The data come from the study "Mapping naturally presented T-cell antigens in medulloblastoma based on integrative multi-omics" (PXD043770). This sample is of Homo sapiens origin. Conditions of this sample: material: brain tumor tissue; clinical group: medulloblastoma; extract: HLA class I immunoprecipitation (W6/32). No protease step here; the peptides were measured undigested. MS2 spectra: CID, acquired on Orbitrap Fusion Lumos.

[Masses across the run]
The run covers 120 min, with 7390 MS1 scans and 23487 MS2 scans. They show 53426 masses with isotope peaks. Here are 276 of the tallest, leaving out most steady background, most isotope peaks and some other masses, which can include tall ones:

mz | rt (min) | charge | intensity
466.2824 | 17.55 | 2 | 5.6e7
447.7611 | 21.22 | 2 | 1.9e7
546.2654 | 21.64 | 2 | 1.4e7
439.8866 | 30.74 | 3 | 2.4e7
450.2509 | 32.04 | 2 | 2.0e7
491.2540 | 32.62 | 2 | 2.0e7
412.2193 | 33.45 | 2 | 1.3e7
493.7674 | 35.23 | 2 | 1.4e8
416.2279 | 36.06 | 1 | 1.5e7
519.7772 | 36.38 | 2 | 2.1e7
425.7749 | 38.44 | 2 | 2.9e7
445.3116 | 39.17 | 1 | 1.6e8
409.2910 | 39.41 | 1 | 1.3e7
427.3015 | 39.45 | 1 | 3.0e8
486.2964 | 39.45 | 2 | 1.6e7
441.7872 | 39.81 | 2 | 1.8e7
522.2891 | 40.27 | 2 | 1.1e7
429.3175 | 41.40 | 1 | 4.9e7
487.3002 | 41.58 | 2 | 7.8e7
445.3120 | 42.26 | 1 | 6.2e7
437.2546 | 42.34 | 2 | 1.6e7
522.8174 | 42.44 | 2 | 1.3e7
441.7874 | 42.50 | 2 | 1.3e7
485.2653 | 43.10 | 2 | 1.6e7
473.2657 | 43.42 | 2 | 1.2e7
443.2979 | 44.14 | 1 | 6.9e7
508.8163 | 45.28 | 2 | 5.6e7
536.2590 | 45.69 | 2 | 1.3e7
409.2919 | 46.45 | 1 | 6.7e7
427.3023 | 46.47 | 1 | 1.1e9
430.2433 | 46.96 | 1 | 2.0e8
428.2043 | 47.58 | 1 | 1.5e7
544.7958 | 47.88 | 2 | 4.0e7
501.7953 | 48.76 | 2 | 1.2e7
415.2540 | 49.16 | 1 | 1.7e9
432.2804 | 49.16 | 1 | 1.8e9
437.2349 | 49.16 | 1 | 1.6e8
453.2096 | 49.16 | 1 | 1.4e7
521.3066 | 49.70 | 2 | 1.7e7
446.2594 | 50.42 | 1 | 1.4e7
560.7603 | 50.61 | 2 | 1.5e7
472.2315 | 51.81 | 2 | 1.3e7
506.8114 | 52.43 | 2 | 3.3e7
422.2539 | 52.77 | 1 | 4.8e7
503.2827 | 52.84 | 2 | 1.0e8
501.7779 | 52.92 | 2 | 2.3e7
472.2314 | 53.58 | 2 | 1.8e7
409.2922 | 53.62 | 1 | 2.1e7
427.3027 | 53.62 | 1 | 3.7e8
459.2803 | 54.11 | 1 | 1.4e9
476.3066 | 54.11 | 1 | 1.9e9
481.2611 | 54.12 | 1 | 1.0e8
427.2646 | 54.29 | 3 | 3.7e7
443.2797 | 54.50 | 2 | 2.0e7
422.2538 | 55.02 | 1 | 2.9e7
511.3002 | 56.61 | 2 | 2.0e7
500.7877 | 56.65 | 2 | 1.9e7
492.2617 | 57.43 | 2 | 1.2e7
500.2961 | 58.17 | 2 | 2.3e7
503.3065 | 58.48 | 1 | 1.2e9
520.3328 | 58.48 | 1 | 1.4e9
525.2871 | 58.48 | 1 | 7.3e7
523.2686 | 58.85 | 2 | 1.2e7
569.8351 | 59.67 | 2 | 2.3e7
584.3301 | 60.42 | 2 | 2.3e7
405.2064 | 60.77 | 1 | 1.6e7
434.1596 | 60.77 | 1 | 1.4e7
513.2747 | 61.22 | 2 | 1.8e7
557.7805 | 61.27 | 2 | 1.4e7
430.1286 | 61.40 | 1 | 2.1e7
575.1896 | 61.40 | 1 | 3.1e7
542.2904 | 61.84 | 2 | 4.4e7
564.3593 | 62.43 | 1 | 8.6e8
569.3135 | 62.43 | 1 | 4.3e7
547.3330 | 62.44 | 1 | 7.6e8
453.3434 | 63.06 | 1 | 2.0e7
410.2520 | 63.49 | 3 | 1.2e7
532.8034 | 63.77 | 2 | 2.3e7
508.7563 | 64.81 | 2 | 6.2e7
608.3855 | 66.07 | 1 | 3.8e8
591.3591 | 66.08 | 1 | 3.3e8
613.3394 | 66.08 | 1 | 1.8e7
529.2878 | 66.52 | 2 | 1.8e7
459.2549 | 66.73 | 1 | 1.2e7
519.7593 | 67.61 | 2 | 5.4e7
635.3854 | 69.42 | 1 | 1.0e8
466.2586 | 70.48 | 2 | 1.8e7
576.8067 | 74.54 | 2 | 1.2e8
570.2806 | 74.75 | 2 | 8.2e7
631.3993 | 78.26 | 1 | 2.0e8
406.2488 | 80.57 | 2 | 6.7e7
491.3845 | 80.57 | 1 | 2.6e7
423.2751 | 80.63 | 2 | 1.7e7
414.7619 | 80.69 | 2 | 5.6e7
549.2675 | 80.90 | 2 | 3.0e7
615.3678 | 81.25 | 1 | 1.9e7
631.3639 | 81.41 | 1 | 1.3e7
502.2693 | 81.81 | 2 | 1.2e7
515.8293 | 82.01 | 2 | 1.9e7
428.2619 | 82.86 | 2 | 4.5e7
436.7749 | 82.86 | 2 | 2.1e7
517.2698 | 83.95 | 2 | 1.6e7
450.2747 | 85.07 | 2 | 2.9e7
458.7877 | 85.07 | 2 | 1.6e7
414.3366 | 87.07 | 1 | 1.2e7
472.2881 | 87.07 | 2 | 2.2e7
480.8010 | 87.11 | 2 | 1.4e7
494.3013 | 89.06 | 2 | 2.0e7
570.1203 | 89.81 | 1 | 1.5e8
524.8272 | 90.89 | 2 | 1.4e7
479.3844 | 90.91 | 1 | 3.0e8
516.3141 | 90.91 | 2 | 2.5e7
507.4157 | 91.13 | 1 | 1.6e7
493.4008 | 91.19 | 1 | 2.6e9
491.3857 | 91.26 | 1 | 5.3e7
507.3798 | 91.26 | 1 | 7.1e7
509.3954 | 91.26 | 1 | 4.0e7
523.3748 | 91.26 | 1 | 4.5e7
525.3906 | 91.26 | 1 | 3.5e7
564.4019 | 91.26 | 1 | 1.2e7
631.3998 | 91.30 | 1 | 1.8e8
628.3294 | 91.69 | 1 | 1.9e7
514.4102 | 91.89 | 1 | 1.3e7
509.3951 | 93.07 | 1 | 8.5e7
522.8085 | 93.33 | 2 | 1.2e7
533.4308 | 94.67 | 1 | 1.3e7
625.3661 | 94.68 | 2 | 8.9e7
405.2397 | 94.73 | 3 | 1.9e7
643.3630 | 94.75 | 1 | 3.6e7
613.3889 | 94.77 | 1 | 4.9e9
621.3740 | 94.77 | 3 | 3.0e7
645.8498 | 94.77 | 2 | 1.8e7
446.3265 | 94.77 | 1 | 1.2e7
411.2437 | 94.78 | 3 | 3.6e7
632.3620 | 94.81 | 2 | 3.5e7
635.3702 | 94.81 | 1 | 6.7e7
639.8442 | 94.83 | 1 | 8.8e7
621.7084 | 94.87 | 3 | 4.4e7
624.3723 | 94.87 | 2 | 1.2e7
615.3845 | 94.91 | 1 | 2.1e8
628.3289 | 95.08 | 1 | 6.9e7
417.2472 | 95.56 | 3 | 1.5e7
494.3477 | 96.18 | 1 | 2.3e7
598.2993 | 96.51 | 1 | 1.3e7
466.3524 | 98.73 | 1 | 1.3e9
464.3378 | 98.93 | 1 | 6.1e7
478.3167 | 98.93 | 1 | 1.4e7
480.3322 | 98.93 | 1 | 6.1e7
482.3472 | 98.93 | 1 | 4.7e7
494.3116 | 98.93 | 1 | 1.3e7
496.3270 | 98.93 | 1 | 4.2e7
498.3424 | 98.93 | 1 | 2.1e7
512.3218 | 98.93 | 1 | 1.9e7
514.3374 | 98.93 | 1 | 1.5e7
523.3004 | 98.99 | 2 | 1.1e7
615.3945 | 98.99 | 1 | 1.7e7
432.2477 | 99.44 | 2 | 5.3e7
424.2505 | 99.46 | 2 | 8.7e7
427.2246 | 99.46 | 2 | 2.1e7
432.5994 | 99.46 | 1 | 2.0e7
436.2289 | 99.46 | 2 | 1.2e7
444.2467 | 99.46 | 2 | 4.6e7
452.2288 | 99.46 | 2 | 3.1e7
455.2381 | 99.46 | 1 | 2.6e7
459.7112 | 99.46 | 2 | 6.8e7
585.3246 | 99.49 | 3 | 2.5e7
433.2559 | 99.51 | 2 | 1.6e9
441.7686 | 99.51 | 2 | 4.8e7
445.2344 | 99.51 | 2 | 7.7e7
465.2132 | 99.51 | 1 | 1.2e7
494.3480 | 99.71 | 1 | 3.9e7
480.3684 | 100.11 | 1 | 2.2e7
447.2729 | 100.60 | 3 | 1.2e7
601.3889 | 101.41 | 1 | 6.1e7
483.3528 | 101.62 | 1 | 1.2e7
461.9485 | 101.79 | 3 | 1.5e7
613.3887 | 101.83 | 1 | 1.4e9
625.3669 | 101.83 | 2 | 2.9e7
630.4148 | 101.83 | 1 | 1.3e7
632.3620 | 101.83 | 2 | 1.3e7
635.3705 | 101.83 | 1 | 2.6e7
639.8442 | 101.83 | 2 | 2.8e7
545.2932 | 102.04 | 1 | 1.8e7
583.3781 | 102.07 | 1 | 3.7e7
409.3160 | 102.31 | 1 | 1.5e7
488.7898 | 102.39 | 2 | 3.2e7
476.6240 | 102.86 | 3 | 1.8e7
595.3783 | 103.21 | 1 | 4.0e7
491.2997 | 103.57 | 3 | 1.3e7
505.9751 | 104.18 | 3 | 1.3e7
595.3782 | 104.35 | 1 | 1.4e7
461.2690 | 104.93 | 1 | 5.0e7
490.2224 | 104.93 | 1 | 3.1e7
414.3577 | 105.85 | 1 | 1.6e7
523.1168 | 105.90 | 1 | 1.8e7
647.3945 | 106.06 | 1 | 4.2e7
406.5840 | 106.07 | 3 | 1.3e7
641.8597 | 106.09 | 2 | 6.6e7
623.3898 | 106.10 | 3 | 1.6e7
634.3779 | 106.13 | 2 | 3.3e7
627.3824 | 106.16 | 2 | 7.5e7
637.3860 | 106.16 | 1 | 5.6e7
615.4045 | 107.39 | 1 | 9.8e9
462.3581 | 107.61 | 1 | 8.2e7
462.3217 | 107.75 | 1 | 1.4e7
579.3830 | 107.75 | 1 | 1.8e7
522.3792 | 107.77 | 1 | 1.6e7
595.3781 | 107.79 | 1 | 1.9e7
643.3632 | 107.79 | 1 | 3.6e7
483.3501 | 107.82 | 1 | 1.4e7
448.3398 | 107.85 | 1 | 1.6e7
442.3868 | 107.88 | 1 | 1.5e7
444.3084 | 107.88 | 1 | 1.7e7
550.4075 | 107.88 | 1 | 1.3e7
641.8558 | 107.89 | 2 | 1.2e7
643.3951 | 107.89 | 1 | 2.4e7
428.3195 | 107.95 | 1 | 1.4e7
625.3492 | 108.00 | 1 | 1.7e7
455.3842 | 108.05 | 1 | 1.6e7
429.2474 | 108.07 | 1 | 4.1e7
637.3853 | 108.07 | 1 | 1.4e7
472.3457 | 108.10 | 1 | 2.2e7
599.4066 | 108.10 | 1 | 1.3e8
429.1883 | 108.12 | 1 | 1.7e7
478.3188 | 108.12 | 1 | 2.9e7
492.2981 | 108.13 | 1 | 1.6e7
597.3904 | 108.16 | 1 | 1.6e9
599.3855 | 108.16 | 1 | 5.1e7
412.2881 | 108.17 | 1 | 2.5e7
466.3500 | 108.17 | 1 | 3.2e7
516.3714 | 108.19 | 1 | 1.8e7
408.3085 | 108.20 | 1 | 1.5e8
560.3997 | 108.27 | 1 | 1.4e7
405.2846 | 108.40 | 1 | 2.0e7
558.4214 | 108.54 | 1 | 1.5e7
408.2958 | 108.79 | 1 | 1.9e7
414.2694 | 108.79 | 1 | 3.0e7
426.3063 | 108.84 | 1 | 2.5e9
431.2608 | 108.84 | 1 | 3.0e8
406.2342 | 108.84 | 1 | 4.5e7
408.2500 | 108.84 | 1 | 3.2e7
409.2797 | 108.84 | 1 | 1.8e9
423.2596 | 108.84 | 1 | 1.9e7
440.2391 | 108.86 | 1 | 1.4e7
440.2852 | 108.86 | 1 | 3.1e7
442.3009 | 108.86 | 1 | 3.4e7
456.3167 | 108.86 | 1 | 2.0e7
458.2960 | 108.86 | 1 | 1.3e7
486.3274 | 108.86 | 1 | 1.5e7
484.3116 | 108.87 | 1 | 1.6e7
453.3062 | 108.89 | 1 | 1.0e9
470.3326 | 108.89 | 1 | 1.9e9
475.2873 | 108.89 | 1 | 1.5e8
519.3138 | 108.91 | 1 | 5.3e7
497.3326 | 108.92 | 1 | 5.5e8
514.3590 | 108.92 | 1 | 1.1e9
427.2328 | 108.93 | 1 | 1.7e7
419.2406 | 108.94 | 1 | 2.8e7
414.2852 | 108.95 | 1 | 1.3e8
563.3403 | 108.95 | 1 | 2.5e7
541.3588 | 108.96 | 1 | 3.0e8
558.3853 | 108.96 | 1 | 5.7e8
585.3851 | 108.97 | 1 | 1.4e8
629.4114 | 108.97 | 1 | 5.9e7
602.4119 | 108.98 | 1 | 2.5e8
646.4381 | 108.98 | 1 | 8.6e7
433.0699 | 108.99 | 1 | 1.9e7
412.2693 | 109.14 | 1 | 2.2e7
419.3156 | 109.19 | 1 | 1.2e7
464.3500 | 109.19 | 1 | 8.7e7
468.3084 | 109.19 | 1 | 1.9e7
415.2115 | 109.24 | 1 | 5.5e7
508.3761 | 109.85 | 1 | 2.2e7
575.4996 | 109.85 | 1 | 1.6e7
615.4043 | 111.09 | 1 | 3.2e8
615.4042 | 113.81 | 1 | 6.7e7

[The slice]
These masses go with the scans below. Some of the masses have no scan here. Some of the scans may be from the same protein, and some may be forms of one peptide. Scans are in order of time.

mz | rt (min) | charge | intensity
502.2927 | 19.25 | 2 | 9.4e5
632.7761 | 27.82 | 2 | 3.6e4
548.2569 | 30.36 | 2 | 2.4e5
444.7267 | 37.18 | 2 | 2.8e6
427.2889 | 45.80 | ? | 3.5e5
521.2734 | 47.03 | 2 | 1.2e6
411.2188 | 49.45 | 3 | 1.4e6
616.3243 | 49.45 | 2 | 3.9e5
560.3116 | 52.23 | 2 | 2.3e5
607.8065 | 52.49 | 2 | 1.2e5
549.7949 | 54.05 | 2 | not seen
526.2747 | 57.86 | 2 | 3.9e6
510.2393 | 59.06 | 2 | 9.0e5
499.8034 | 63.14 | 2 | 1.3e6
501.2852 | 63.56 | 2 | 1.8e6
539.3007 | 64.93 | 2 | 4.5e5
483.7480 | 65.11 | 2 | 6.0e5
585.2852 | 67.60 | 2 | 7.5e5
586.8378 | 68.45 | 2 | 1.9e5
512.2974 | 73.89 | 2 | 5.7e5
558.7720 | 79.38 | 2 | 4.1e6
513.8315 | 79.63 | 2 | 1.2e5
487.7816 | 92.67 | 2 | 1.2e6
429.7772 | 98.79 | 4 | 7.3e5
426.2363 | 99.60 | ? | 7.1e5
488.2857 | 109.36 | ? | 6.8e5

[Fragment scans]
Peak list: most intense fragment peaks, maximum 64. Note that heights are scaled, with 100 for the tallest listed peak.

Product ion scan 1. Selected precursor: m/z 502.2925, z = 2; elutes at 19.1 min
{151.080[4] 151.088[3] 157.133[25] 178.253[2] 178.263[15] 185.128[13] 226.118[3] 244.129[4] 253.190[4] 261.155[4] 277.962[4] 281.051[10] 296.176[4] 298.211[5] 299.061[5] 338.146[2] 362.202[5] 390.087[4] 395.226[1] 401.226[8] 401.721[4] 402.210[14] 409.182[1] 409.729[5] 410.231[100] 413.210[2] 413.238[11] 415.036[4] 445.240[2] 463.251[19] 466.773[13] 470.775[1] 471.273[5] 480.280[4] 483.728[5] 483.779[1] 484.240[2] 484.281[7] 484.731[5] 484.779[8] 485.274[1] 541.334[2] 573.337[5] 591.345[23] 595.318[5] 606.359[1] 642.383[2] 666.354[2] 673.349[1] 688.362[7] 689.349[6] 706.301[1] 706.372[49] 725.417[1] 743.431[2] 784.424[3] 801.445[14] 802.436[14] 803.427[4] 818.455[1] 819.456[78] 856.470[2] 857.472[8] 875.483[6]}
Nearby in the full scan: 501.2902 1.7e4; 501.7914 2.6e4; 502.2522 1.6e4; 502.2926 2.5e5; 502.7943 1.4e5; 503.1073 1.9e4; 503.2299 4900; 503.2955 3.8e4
Ions assigned:
mz,ion
157.133,a2
185.128,b2
244.129,y2-NH3
261.155,y2
296.176,y5(2+)
298.211,b3
362.202,y3
395.226,b4-H2O
401.226,y7-H2O(2+)
401.721,y7-NH3(2+)
410.231,y7(2+)
413.238,b4
445.240,y4-H2O
463.251,y4
466.773,y8(2+)
541.334,b5
573.337,y5-H2O
591.345,y5
642.383,b6
688.362,y6-H2O
689.349,y6-NH3
706.372,y6
725.417,b7-H2O
743.431,b7
801.445,y7-H2O
802.436,y7-NH3
819.456,y7
857.472,b8
Potential peptides:
1) AILDKTTNK: almost certain
Protein: RNA-binding motif, single-stranded-interacting protein 1 (RBMS1, P29558) (or a close relative)
Further peaks fit a co-eluting peptide: AEHAGVRTY, charge 2, m/z 502.25; its peaks: b3 338.146, b4 409.182, y5 595.318, y6 666.354

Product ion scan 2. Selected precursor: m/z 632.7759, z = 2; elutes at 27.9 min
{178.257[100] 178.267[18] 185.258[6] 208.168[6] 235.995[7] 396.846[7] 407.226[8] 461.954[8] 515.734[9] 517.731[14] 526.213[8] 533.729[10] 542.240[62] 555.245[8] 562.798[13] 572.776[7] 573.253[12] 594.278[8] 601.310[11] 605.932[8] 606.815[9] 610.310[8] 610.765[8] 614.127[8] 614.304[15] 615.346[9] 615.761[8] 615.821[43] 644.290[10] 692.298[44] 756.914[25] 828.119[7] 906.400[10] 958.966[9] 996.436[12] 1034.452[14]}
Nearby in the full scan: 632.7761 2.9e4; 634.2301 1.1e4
Ions assigned:
mz,ion
517.731,y9(2+)
533.729,b10-NH3(2+)
542.240,b10(2+)
555.245,b5-H2O
573.253,b5
644.290,b6
692.298,y6
906.400,y8
996.436,b9
1034.452,y9
Potential peptides:
1) TEQDVASHQSY: almost certain
Protein: Hematopoietic progenitor cell antigen CD34 (CD34, P28906)

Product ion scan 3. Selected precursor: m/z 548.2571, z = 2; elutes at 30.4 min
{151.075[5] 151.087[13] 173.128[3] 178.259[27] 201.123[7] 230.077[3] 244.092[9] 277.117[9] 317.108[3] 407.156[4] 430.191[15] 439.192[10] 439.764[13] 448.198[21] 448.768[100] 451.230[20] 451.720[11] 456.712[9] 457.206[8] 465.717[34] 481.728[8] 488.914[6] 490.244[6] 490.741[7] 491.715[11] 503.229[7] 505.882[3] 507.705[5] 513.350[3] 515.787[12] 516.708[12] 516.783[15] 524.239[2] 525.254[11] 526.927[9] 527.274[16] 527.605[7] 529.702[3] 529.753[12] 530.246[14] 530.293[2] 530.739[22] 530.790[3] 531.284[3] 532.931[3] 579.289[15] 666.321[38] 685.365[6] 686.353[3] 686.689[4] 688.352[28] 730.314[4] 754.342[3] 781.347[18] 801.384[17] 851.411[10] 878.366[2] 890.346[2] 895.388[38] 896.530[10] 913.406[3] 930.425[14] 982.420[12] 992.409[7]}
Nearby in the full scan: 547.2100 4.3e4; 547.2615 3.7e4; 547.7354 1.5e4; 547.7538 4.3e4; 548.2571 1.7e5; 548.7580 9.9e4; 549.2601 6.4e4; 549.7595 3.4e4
Ions assigned:
mz,ion
173.128,a2
201.123,b2
230.077,int. ND
277.117,y2-H2O
317.108,int. SND
430.191,b4
439.192,y7-H2O(2+)
448.198,y7(2+)
451.230,y3
456.712,b8-H2O(2+)
457.206,b8-NH3(2+)
465.717,b8(2+)
491.715,y8(2+)
579.289,y4
666.321,y5
781.347,y6
801.384,b7
878.366,y7-NH3
895.388,y7
913.406,b8-NH3
930.425,b8
982.420,y8
Potential peptides:
1) LSNDSQREF: almost certain
Protein: Protein CBFA2T2 (CBFA2T2, O43439)

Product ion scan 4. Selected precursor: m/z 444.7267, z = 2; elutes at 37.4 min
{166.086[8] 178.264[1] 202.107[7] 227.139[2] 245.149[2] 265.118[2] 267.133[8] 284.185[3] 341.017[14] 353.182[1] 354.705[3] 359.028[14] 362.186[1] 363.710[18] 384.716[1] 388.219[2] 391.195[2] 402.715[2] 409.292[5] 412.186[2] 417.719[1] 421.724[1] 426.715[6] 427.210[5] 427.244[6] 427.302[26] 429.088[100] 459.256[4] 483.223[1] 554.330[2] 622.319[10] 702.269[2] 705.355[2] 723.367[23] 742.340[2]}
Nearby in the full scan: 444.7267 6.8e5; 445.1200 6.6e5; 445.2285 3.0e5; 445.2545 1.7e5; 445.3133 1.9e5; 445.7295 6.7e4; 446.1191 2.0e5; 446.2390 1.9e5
Ions assigned:
mz,ion
166.086,y1
267.133,y2
353.182,b7-H2O(2+)
362.186,b7(2+)
388.219,b4
412.186,y3-H2O
459.256,b5
483.223,y4-H2O
622.319,b6
705.355,b7-H2O
723.367,b7
742.340,y7-H2O
Potential peptides:
1) KTGTAYTF: almost certain
Protein: Probable ATP-dependent RNA helicase DDX5 (DDX5, P17844)

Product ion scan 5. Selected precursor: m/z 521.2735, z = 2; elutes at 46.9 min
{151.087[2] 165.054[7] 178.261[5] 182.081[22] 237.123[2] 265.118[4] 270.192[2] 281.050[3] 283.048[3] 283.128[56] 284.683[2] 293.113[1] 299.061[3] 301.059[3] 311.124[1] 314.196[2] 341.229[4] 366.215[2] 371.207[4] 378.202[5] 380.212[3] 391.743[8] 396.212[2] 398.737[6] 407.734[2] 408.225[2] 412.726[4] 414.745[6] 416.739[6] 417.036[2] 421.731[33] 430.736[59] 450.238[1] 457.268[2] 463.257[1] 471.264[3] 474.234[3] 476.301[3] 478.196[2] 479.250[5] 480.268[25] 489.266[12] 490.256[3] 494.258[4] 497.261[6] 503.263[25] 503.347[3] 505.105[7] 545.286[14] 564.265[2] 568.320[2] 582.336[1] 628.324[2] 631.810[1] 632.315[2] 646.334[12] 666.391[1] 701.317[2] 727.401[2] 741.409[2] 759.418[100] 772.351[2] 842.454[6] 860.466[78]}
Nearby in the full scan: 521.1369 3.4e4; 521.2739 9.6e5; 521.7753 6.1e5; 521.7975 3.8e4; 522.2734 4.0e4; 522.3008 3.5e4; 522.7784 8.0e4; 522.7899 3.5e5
Ions assigned:
mz,ion
182.081,y1
265.118,y2-H2O
270.192,b2
283.128,y2
341.229,b3
371.207,b7-H2O(2+)
378.202,y3-H2O
380.212,b7(2+)
396.212,y3
421.731,b8-H2O(2+)
430.736,b8(2+)
479.250,y4-H2O
497.261,y4
545.286,b5
582.336,b6-CH4SO
628.324,b6-H2O
646.334,b6
701.317,y6
741.409,b7-H2O
759.418,b7
772.351,y7
842.454,b8-H2O
860.466,b8
Potential peptides:
1) RLAGM[+15.9949]TLTY: almost certain
Protein: RNA-binding motif, single-stranded-interacting protein 1 (RBMS1, P29558)

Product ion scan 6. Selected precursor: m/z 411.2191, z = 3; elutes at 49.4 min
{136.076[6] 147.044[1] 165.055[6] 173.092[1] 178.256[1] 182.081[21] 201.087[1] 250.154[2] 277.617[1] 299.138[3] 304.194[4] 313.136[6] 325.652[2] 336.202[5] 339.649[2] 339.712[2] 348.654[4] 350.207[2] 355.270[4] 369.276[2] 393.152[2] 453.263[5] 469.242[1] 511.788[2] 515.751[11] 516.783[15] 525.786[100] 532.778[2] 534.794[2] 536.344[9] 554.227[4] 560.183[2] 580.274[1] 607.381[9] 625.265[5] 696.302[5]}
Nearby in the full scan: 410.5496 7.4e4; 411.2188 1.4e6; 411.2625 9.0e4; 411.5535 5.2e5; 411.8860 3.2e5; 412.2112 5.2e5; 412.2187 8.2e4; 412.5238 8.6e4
Ions assigned:
mz,ion
136.076,immonium Y
182.081,y1
277.617,b4(2+)
304.194,y5(2+)
313.136,b5(2+)
339.649,b6-H2O(2+)
339.712,y6(2+)
348.654,b6(2+)
355.270,int. KLL
469.242,b8(2+)
516.783,b9-H2O(2+)
525.786,b9(2+)
536.344,y4
554.227,b4
607.381,y5
625.265,b5
696.302,b6
Potential peptides:
1) KM[+15.9949]YDAAKLLY: almost certain
Protein: Clathrin heavy chain 1 (CLTC, Q00610)

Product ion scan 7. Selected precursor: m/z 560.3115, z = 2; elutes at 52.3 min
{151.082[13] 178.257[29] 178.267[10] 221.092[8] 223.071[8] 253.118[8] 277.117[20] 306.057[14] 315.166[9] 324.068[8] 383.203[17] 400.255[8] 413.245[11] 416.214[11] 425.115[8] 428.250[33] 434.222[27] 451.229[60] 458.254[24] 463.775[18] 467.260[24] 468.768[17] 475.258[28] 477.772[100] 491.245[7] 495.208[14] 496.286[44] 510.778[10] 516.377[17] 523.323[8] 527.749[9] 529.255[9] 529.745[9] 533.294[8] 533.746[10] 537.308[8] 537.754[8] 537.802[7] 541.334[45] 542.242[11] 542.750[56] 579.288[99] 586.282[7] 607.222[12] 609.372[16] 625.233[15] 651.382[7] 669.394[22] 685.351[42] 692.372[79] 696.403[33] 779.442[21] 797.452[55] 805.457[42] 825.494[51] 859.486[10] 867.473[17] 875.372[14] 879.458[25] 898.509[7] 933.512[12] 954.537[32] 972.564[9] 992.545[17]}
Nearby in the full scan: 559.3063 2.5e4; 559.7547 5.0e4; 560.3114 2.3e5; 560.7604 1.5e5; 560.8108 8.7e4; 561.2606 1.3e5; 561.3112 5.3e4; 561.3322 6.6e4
Ions assigned:
mz,ion
277.117,y2-H2O
315.166,b3
400.255,a4
428.250,b4
451.229,y3
458.254,y7-H2O(2+)
467.260,y7(2+)
468.768,b8-H2O(2+)
477.772,b8(2+)
510.778,y8(2+)
523.323,b5-H2O
541.334,b5
579.288,y4
651.382,b6-H2O
669.394,b6
692.372,y5
805.457,y6
825.494,b7
933.512,y7
954.537,b8
Potential peptides:
1) VSQLIQREF: almost certain
Protein: ATP synthase F(0) complex subunit C3, mitochondrial (ATP5MC3, P48201)

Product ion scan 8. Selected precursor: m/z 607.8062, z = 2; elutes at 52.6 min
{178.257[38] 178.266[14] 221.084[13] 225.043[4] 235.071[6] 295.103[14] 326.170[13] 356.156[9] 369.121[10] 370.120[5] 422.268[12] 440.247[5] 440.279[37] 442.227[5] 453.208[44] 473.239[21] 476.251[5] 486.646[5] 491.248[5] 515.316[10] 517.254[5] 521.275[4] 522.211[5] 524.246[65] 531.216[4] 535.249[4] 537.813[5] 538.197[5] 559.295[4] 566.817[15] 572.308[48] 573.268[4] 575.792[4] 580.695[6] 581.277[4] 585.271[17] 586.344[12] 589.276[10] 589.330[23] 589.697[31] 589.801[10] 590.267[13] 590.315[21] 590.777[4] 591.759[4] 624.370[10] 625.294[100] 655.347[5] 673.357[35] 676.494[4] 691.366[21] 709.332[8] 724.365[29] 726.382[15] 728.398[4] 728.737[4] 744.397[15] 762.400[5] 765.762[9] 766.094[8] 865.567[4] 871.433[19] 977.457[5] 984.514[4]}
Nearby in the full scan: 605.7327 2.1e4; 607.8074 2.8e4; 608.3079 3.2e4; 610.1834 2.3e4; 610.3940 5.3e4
Ions assigned:
mz,ion
326.170,b3-H2O
356.156,y3
453.208,y4
473.239,b4-H2O
491.248,b4
524.246,y5
572.308,b5-H2O
590.315,b5
625.294,y6
673.357,b6-H2O
691.366,b6
724.365,y7
744.397,b7-H2O
762.400,b7
871.433,y8
984.514,y9
Potential peptides:
1) ETIFVTAPHEA: almost certain
Protein: Clathrin heavy chain 1 (CLTC, Q00610)

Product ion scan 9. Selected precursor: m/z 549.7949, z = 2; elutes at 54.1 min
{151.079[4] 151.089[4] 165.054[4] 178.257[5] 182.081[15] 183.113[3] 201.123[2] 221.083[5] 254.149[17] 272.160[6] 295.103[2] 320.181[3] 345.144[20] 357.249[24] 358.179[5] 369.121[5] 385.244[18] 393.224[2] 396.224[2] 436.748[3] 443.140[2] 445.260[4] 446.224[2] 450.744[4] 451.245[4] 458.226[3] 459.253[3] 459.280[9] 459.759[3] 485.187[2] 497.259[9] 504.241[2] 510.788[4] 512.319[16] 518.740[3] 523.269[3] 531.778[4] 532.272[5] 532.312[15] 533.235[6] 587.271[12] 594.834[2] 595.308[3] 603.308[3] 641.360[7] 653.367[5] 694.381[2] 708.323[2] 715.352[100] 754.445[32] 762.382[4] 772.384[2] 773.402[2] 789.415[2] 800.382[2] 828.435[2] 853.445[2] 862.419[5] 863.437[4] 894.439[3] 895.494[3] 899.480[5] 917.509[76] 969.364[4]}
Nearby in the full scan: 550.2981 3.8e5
Ions assigned:
mz,ion
182.081,y1
345.144,y2
396.224,b4-NH3
450.744,b8-NH3(2+)
451.245,b8-NH3(2+) M+1
458.226,y3
459.253,b8(2+)
459.759,b8(2+) M+1
512.319,b5
587.271,y4
641.360,b6
754.445,b7
800.382,y6
917.509,b8
Potential peptides:
1) KVANVELYY: almost certain
Protein: Clathrin heavy chain 1 (CLTC, Q00610)

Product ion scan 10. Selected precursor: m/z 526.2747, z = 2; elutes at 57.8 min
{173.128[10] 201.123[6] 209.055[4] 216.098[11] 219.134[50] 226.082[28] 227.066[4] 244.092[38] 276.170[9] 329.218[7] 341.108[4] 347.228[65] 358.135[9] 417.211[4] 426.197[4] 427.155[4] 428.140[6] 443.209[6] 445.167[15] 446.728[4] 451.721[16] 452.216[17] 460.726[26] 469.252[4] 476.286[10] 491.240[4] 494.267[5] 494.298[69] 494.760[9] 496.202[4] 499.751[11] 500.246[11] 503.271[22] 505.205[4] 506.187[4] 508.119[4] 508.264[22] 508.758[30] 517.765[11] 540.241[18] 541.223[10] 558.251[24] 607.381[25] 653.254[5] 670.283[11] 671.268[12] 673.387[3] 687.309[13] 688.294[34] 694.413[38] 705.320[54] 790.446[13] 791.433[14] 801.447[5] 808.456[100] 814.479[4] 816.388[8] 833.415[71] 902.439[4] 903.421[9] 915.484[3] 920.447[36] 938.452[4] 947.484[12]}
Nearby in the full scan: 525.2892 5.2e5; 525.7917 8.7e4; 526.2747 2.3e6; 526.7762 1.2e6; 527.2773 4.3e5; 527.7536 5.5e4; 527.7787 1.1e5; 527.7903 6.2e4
Ions assigned:
mz,ion
201.123,y2-H2O
216.098,a2
219.134,y2
226.082,b2-H2O
227.066,b2-NH3
244.092,b2
276.170,int. FK
329.218,y3-H2O
341.108,b3-NH3
347.228,y3
358.135,b3
417.211,b7(2+)
427.155,b4-H2O
428.140,b4-NH3
445.167,b4
451.721,b8-H2O(2+)
452.216,b8-NH3(2+)
460.726,b8(2+)
469.252,y8(2+)
476.286,y4-H2O
494.298,y4
517.765,parent-NH3(2+)
540.241,b5-H2O
541.223,b5-NH3
558.251,b5
607.381,y5
687.309,b6-H2O
688.294,b6-NH3
694.413,y6
705.320,b6
790.446,y7-H2O
791.433,y7-NH3
808.456,y7
816.388,b7-NH3
833.415,b7
902.439,b8-H2O
903.421,b8-NH3
920.447,b8
Potential peptides:
1) NENSLFKSL: almost certain
Protein: Clathrin heavy chain 1 (CLTC, Q00610)

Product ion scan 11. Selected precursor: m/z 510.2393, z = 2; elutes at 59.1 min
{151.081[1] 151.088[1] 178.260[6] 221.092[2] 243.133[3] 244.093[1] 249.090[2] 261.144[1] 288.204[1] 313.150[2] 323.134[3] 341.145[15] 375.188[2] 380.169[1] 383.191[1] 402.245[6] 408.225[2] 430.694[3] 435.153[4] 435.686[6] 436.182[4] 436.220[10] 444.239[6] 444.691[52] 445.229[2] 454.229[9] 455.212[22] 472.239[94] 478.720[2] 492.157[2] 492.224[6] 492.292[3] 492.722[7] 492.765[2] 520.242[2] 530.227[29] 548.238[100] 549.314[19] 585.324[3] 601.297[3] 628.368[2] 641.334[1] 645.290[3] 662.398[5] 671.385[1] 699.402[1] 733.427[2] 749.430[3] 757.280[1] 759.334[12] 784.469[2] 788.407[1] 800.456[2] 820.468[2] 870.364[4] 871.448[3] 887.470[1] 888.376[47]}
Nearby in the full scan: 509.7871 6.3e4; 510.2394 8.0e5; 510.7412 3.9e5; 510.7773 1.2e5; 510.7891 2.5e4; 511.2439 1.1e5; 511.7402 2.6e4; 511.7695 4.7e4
Ions assigned:
mz,ion
243.133,y2-H2O
244.093,int. NE
249.090,b2
261.144,y2
323.134,int. PNE-H2O
341.145,int. PNE
375.188,y3
435.153,b4
454.229,y4-H2O
455.212,y4-NH3
472.239,y4
520.242,a5
530.227,b5-H2O
548.238,b5
585.324,y5
645.290,b6
759.334,b7
870.364,b8-H2O
888.376,b8
Potential peptides:
1) M[+15.9949]TADLPNEL: almost certain
Protein: Clathrin heavy chain 1 (CLTC, Q00610) (or a close relative)
Further peaks fit a co-eluting peptide: EAASLFNRI, charge 2, m/z 510.78; its peaks: y2 288.204, y3 402.245, y4 549.314, y5 662.398, y6 749.430, y7 820.468

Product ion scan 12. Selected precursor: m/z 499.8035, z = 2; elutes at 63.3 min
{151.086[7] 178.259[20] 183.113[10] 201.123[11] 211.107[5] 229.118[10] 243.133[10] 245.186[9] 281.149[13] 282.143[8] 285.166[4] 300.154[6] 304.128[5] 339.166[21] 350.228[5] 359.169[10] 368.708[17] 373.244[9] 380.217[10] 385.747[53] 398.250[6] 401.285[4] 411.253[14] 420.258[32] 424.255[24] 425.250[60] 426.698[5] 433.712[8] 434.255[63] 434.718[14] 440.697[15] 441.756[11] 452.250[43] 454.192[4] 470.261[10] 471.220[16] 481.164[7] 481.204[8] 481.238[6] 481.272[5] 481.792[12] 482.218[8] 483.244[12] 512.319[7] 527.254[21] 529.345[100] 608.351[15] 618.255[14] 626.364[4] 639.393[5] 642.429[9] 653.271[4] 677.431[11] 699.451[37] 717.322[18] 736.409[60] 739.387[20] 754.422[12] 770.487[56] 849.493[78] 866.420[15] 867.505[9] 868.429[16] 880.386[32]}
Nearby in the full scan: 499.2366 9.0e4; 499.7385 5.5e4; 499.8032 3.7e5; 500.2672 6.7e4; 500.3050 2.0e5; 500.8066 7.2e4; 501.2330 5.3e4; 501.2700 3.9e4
Ions assigned:
mz,ion
201.123,a2
211.107,b2-H2O
229.118,b2
245.186,y2
282.143,b3-H2O
285.166,int. RQ
300.154,b3
339.166,b4-H2O
350.228,y6(2+)
368.708,b7-H2O(2+)
373.244,y3
385.747,y7(2+)
398.250,int. LRQ
425.250,b8-H2O(2+)
434.255,b8(2+)
452.250,b5-H2O
470.261,b5
512.319,y4-NH3
529.345,y4
608.351,b6-H2O
626.364,b6
642.429,y5
699.451,y6
736.409,b7-H2O
754.422,b7
770.487,y7
849.493,b8-H2O
867.505,b8
Potential peptides:
1) EVAGLRQLL: almost certain
Protein: Ribosome-binding protein 1 (RRBP1, Q9P2E9)
Further peaks fit a co-eluting peptide: DAANVM[+15.9949]VYV, charge 2, m/z 499.24; its peaks: y2 281.149, y3 380.217, b5 471.220, y4 527.254, b6 618.255, b7 717.322, b8 880.386

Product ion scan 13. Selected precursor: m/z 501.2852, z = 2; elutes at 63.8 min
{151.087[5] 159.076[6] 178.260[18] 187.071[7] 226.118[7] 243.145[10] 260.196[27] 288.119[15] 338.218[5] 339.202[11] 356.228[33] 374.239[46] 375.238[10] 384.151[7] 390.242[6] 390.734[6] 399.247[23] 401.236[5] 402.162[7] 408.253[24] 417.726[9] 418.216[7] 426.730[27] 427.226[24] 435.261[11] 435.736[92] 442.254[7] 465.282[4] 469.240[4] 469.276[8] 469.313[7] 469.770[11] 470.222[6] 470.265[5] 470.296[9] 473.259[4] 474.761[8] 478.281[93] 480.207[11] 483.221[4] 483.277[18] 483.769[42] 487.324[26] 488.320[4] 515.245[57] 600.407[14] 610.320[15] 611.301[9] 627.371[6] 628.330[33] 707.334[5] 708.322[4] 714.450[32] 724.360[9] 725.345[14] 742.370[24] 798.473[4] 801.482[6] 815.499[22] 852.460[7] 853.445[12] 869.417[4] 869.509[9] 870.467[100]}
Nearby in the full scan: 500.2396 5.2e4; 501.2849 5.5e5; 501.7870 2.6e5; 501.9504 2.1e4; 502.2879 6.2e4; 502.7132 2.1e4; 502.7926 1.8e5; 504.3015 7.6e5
Ions assigned:
mz,ion
159.076,a2
187.071,b2
243.145,int. NK
260.196,y2
288.119,b3
356.228,y3-H2O
374.239,y3
384.151,b4-H2O
399.247,y7-H2O(2+)
402.162,b4
408.253,y7(2+)
426.730,b8-H2O(2+)
427.226,b8-NH3(2+)
435.261,y8-NH3(2+)
435.736,b8(2+)
469.313,y4-H2O
470.296,y4-NH3
487.324,y4
515.245,b5
600.407,y5
610.320,b6-H2O
611.301,b6-NH3
628.330,b6
714.450,y6
724.360,b7-H2O
725.345,b7-NH3
742.370,b7
798.473,y7-NH3
815.499,y7
852.460,b8-H2O
853.445,b8-NH3
869.509,y8-NH3
870.467,b8
Potential peptides:
1) DATNILNKL: almost certain
Protein: T-complex protein 1 subunit eta (CCT7, Q99832)

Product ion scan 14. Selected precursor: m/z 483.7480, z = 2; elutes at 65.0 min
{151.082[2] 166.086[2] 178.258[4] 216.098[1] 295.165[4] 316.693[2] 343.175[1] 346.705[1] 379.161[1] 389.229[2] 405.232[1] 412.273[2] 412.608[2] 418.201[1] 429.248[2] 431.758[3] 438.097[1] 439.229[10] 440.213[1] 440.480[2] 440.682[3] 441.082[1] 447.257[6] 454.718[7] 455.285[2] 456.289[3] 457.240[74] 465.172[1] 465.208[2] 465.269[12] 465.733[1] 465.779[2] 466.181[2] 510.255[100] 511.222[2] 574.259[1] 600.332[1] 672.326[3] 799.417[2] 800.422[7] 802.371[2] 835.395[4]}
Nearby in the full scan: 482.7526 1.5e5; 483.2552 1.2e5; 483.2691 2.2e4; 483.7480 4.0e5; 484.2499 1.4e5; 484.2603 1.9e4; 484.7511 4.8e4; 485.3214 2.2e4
Ions assigned:
mz,ion
216.098,b2
295.165,y2
379.161,int. SQY
429.248,a5
439.229,b5-H2O
440.213,b5-NH3
457.240,b5
510.255,y4
672.326,b7
835.395,b8
Potential peptides:
1) NTAGISQYL: almost certain
Protein: Vascular endothelial growth factor receptor 2 (KDR, P35968)

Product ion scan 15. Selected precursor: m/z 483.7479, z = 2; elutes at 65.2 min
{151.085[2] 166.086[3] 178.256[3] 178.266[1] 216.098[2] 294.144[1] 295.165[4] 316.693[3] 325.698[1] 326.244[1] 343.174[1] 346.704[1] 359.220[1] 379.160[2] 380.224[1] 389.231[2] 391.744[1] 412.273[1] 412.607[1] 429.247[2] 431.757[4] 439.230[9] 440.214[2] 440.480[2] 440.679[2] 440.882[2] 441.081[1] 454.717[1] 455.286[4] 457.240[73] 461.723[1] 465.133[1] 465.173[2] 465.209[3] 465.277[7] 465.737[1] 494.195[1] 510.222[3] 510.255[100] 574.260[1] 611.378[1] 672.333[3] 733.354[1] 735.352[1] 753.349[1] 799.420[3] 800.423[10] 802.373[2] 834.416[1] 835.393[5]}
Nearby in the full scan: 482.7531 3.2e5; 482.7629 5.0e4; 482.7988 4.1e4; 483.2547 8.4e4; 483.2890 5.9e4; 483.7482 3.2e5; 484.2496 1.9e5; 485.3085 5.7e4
The same precursor as scan 14 and at about the same time. Recurring here: scan 14's b2, b5, b7, b8, y2 and y4.
Ions assigned:
mz,ion
216.098,b2
295.165,y2
379.160,int. SQY
429.247,a5
439.230,b5-H2O
440.214,b5-NH3
457.240,b5
510.255,y4
672.333,b7
835.393,b8
Potential peptides:
1) NTAGISQYL: almost certain
Protein: Vascular endothelial growth factor receptor 2 (KDR, P35968)

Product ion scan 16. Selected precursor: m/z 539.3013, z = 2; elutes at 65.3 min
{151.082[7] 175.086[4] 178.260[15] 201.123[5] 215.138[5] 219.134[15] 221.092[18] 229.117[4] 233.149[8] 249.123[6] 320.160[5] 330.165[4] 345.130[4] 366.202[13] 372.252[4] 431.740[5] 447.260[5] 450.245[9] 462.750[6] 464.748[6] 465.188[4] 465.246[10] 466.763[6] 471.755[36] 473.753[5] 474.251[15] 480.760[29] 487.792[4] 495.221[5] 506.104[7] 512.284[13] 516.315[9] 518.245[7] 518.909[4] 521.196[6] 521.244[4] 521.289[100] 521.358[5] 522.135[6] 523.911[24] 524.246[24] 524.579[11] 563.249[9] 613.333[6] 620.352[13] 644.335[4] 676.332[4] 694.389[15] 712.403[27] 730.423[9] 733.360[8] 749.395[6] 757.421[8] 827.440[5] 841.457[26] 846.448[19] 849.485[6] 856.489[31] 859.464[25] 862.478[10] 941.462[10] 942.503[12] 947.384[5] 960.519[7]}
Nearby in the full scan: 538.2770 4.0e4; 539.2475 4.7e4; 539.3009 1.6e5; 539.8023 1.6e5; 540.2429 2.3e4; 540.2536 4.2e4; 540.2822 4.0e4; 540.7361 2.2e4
Ions assigned:
mz,ion
201.123,a2
219.134,y2
229.117,b2
366.202,y3
447.260,y4-H2O
471.755,b8-H2O(2+)
480.760,b8(2+)
613.333,b5
694.389,b6-H2O
712.403,b6
841.457,b7-H2O
849.485,y7
859.464,b7
942.503,b8-H2O
960.519,b8
Potential peptides:
1) EVIRDVFTV: almost certain
Protein: Protein unc-13 homolog B (UNC13B, O14795)
Further peaks fit a co-eluting peptide: LTLEGIRQF, charge 2, m/z 538.81; its peaks: b2 215.138, y3 450.245, y5 620.352, y6 749.395, y7 862.478

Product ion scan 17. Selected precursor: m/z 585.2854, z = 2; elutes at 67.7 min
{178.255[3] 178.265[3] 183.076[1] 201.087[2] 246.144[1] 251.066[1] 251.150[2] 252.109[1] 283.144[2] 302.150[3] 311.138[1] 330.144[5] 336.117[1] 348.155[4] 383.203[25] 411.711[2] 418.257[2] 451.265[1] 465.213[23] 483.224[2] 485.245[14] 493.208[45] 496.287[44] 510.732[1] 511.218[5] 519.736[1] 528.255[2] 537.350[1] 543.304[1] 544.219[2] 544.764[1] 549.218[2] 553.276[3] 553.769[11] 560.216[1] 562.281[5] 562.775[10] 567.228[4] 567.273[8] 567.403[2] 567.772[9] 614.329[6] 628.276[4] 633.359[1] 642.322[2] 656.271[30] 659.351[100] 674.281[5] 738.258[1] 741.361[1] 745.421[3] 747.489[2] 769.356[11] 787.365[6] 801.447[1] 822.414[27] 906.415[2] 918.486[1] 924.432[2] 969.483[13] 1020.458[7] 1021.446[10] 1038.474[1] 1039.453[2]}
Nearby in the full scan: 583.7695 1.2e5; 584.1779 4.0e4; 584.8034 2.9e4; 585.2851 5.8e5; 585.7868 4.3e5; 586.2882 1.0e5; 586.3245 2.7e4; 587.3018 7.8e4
Ions assigned:
mz,ion
183.076,b2-H2O
201.087,b2
246.144,y2
251.150,int. IH
252.109,int. HN
283.144,int. FY-CO
311.138,int. FY
330.144,b3-H2O
348.155,b3
383.203,y3
411.711,y6(2+)
483.224,a4
485.245,y7(2+)
493.208,b4-H2O
496.287,y4
510.732,b8-H2O(2+)
511.218,b4
519.736,b8(2+)
528.255,int. YIHN
642.322,y5-NH3
656.271,b5-H2O
659.351,y5
674.281,b5
769.356,b6-H2O
787.365,b6
822.414,y6
906.415,b7-H2O
924.432,b7
969.483,y7
1020.458,b8-H2O
1021.446,b8-NH3
1038.474,b8
Potential peptides:
1) EAFYYIHNL: almost certain
Protein: Alpha-adducin (ADD1, P35611)

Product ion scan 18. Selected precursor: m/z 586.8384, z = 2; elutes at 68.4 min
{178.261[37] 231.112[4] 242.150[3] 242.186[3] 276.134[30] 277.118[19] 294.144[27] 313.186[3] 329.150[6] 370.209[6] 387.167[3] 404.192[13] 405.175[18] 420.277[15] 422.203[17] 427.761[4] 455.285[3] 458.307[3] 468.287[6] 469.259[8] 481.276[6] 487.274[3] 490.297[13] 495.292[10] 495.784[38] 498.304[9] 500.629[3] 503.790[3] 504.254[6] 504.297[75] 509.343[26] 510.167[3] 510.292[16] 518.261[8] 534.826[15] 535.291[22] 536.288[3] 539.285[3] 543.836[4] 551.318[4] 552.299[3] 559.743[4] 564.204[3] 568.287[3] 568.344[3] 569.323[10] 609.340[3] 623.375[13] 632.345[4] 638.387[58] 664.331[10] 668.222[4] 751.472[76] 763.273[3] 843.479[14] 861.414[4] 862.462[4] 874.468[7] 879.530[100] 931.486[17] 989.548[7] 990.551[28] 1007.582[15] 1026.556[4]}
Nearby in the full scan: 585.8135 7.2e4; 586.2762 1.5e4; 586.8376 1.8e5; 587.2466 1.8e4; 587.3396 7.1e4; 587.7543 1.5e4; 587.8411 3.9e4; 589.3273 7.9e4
Ions assigned:
mz,ion
242.150,int. IQ
242.186,b2
276.134,y2-H2O
277.118,y2-NH3
294.144,y2
370.209,int. IQQ
404.192,y3-H2O
405.175,y3-NH3
422.203,y3
495.292,b9-H2O(2+)
495.784,b9-NH3(2+)
504.297,b9(2+)
509.343,b5
518.261,y4-NH3
535.291,y4
638.387,b6
664.331,y5
751.472,b7
874.468,y7
879.530,b8
931.486,y8
1007.582,b9
1026.556,y9-H2O
Potential peptides:
1) KLGPLEIQQF: almost certain
Protein: Cerebral cavernous malformations 2 protein-like (CCM2L, Q9NUG4)

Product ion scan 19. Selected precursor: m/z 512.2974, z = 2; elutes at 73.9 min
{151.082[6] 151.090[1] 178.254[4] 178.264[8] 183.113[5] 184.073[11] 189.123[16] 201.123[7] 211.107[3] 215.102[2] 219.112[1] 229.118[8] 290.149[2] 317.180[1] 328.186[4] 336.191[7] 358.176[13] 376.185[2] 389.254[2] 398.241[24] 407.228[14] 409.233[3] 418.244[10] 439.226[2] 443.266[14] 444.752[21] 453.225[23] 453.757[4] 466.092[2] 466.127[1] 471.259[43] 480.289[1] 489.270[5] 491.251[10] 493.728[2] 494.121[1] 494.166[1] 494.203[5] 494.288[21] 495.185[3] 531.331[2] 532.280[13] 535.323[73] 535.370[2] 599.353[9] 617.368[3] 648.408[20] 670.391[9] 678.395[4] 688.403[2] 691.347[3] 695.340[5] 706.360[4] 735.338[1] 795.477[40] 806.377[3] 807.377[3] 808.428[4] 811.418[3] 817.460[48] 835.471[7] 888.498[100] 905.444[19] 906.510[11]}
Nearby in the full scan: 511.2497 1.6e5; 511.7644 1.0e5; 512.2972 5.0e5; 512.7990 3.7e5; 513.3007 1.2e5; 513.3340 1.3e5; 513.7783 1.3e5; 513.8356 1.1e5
Ions assigned:
mz,ion
189.123,y2
201.123,a2
211.107,b2-H2O
219.112,int. AF
229.118,b2
290.149,int. AFA
336.191,y3
358.176,b3-H2O
376.185,b3
389.254,int. FLK
398.241,y7(2+)
407.228,y4
409.233,b7-H2O(2+)
418.244,int. KAFA
444.752,b8-H2O(2+)
453.757,b8(2+)
471.259,b4-H2O
489.270,b4
535.323,y5
599.353,b5-H2O
617.368,b5
648.408,y6
670.391,b6-H2O
688.403,b6
795.477,y7
817.460,b7-H2O
835.471,b7
888.498,b8-H2O
906.510,b8
Potential peptides:
1) EVFLKAFAV: almost certain
Protein: Importin-7 (IPO7, O95373)
Further peaks fit a co-eluting peptide: DVIYPM[+15.9949]AVV, charge 2, m/z 511.77; its peaks: b2 215.102, b3 328.186, b4 491.251, y5 532.280, y6 695.340, b6 735.338, b7 806.377, y7 808.428, b8 905.444

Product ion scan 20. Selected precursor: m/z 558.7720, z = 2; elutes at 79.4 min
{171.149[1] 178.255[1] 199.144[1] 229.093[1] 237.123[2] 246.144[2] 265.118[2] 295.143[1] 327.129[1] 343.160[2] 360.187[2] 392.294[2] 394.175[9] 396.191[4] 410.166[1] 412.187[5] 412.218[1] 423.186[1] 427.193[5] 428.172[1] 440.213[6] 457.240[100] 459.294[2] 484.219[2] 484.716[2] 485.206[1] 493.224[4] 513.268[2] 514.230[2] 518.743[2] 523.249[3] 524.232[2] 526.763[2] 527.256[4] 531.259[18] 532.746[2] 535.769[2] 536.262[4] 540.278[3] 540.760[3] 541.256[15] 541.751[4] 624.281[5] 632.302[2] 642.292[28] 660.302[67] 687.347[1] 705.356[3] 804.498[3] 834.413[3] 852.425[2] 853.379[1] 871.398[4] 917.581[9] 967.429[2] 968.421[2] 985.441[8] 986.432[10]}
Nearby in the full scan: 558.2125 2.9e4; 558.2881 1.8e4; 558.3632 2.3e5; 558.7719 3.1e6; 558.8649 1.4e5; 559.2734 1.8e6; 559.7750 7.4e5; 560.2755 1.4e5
Ions assigned:
mz,ion
229.093,int. NN
237.123,a2
246.144,y2
265.118,b2
295.143,int. FF
343.160,y3-NH3
360.187,y3
394.175,b3-H2O
396.191,int. TFF
412.187,b3
427.193,int. TPNN
440.213,y4-NH3
457.240,y4
540.278,y5-H2O
541.256,y5-NH3
642.292,b5-H2O
660.302,b5
687.347,y6-H2O
705.356,y6
834.413,y7-H2O
852.425,y7
871.398,b7
967.429,b8-H2O
968.421,b8-NH3
985.441,b8
Potential peptides:
1) YTFFTPNNI: almost certain
Protein: Probable ATP-dependent RNA helicase DDX5 (DDX5, P17844)

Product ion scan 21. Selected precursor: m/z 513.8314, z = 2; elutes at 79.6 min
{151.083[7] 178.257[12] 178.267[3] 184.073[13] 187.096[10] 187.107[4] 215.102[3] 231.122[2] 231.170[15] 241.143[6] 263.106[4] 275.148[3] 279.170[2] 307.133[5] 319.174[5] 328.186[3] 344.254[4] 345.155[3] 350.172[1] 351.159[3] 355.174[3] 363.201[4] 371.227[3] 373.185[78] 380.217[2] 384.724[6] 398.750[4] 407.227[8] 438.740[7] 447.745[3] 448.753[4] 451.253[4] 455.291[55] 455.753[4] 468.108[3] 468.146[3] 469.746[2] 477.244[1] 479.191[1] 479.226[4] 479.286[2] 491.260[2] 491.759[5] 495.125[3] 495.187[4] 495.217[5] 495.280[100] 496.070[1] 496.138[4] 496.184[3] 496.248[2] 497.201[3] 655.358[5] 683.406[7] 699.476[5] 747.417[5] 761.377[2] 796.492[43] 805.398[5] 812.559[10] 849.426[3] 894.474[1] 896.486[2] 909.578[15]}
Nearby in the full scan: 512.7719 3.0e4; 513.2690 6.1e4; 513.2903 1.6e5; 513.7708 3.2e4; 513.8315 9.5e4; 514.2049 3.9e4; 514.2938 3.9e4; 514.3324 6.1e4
Ions assigned:
mz,ion
187.107,a2
215.102,b2
231.170,y2
328.186,b3
344.254,y3
398.750,b7(2+)
455.291,b8(2+)
683.406,b6
699.476,y6
796.492,b7
812.559,y7
909.578,b8
Potential peptides:
1) DVIKNLILV: almost certain
Protein: Clathrin heavy chain 1 (CLTC, Q00610)

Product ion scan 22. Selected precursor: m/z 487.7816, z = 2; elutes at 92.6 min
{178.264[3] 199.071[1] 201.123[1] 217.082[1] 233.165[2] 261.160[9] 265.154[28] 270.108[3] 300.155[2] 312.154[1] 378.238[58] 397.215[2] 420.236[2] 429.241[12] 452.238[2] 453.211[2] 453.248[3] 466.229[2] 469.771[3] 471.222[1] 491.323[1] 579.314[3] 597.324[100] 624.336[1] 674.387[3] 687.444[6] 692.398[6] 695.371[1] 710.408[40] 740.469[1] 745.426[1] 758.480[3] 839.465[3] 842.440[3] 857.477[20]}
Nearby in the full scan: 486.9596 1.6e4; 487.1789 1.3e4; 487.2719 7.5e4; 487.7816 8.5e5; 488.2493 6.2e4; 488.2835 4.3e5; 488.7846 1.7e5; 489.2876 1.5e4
Ions assigned:
mz,ion
199.071,b2-H2O
217.082,b2
233.165,int. IF-CO
261.160,int. IF
265.154,y2
270.108,b3-H2O
378.238,y3
466.229,b5-H2O
491.323,y4
579.314,b6-H2O
597.324,b6
687.444,y6
692.398,b7-H2O
710.408,b7
758.480,y7
839.465,b8-H2O
857.477,b8
Potential peptides:
1) DTAPVIIFV: almost certain
Protein: Elongation factor-like GTPase 1 (EFL1, Q7Z2Z2)
Further peaks fit a co-eluting peptide: DLAPINAFI, charge 2, m/z 487.27; its peaks: b3 300.155, b6 624.336, y6 674.387, b7 695.371, y7 745.426, b8 842.440

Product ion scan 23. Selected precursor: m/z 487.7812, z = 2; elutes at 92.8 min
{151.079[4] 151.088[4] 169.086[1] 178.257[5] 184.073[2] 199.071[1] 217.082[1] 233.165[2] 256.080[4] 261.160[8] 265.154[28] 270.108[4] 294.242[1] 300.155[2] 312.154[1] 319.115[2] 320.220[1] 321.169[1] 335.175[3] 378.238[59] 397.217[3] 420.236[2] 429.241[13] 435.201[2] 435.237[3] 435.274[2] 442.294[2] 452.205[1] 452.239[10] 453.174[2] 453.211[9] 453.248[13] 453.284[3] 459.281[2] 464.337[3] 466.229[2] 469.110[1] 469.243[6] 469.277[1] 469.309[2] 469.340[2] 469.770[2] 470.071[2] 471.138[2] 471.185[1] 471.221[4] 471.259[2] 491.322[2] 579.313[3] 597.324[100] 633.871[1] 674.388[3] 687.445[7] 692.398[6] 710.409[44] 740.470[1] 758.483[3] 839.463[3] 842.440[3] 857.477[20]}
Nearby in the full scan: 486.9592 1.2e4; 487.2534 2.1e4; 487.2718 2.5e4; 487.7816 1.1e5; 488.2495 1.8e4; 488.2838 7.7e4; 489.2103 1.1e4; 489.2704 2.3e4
Same precursor as scan 22 and at about the same time. The peaks in common include scan 22's b6, b7, b8, y2, y3, y4, y6 and y7.
Ions assigned:
mz,ion
199.071,b2-H2O
217.082,b2
233.165,int. IF-CO
261.160,int. IF
265.154,y2
270.108,b3-H2O
378.238,y3
466.229,b5-H2O
491.322,y4
579.313,b6-H2O
597.324,b6
687.445,y6
692.398,b7-H2O
710.409,b7
758.483,y7
839.463,b8-H2O
857.477,b8
Potential peptides:
1) DTAPVIIFV: almost certain
Protein: Elongation factor-like GTPase 1 (EFL1, Q7Z2Z2)

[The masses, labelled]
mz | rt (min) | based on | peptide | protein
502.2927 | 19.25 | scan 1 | AILDKTTNK | RBMS1 (or a close relative)
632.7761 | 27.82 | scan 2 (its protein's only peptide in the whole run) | TEQDVASHQSY | CD34 (rests on one peptide)
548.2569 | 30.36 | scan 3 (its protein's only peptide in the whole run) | LSNDSQREF | CBFA2T2 (rests on one peptide)
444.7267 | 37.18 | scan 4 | KTGTAYTF | DDX5
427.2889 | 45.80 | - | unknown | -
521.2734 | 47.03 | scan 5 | RLAGM[+15.9949]TLTY | RBMS1
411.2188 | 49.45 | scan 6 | KM[+15.9949]YDAAKLLY | CLTC
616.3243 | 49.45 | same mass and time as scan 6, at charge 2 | KM[+15.9949]YDAAKLLY | CLTC
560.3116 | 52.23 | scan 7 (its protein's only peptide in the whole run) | VSQLIQREF | ATP5MC3 (rests on one peptide)
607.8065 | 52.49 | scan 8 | ETIFVTAPHEA | CLTC
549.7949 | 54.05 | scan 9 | KVANVELYY | CLTC
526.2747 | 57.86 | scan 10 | NENSLFKSL | CLTC
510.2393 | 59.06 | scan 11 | M[+15.9949]TADLPNEL | CLTC (or a close relative)
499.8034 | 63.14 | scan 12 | EVAGLRQLL | RRBP1
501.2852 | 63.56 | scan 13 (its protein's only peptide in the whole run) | DATNILNKL | CCT7 (rests on one peptide)
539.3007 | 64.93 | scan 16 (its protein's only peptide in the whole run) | EVIRDVFTV | UNC13B (rests on one peptide)
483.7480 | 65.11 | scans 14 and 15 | NTAGISQYL | KDR
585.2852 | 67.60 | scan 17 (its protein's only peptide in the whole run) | EAFYYIHNL | ADD1 (rests on one peptide)
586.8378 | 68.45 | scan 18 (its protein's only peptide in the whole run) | KLGPLEIQQF | CCM2L (rests on one peptide)
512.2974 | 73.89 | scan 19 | EVFLKAFAV | IPO7
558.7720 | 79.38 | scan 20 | YTFFTPNNI | DDX5
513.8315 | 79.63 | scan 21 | DVIKNLILV | CLTC
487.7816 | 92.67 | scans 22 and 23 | DTAPVIIFV | EFL1
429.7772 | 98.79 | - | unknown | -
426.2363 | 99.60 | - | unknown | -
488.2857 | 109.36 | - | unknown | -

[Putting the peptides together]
- Scans 1 and 5: 2 peptides of RNA-binding motif, single-stranded-interacting protein 1 (RBMS1, P29558). These scans cover residues 93-101 and 251-259 of its 406 residues. 1 of the peptides could also come from a close relative.
- Scans 4 and 20: 2 peptides of Probable ATP-dependent RNA helicase DDX5 (DDX5, P17844). These scans cover residues 437-450 of its 614 residues.
- Scans 6, 8, 9, 10, 11 and 21: 6 peptides of Clathrin heavy chain 1 (CLTC, Q00610). These scans cover residues 301-311, 827-835, 935-943, 996-1004, 1209-1218 and 1397-1405 of its 1675 residues. 1 of the peptides could also come from a close relative.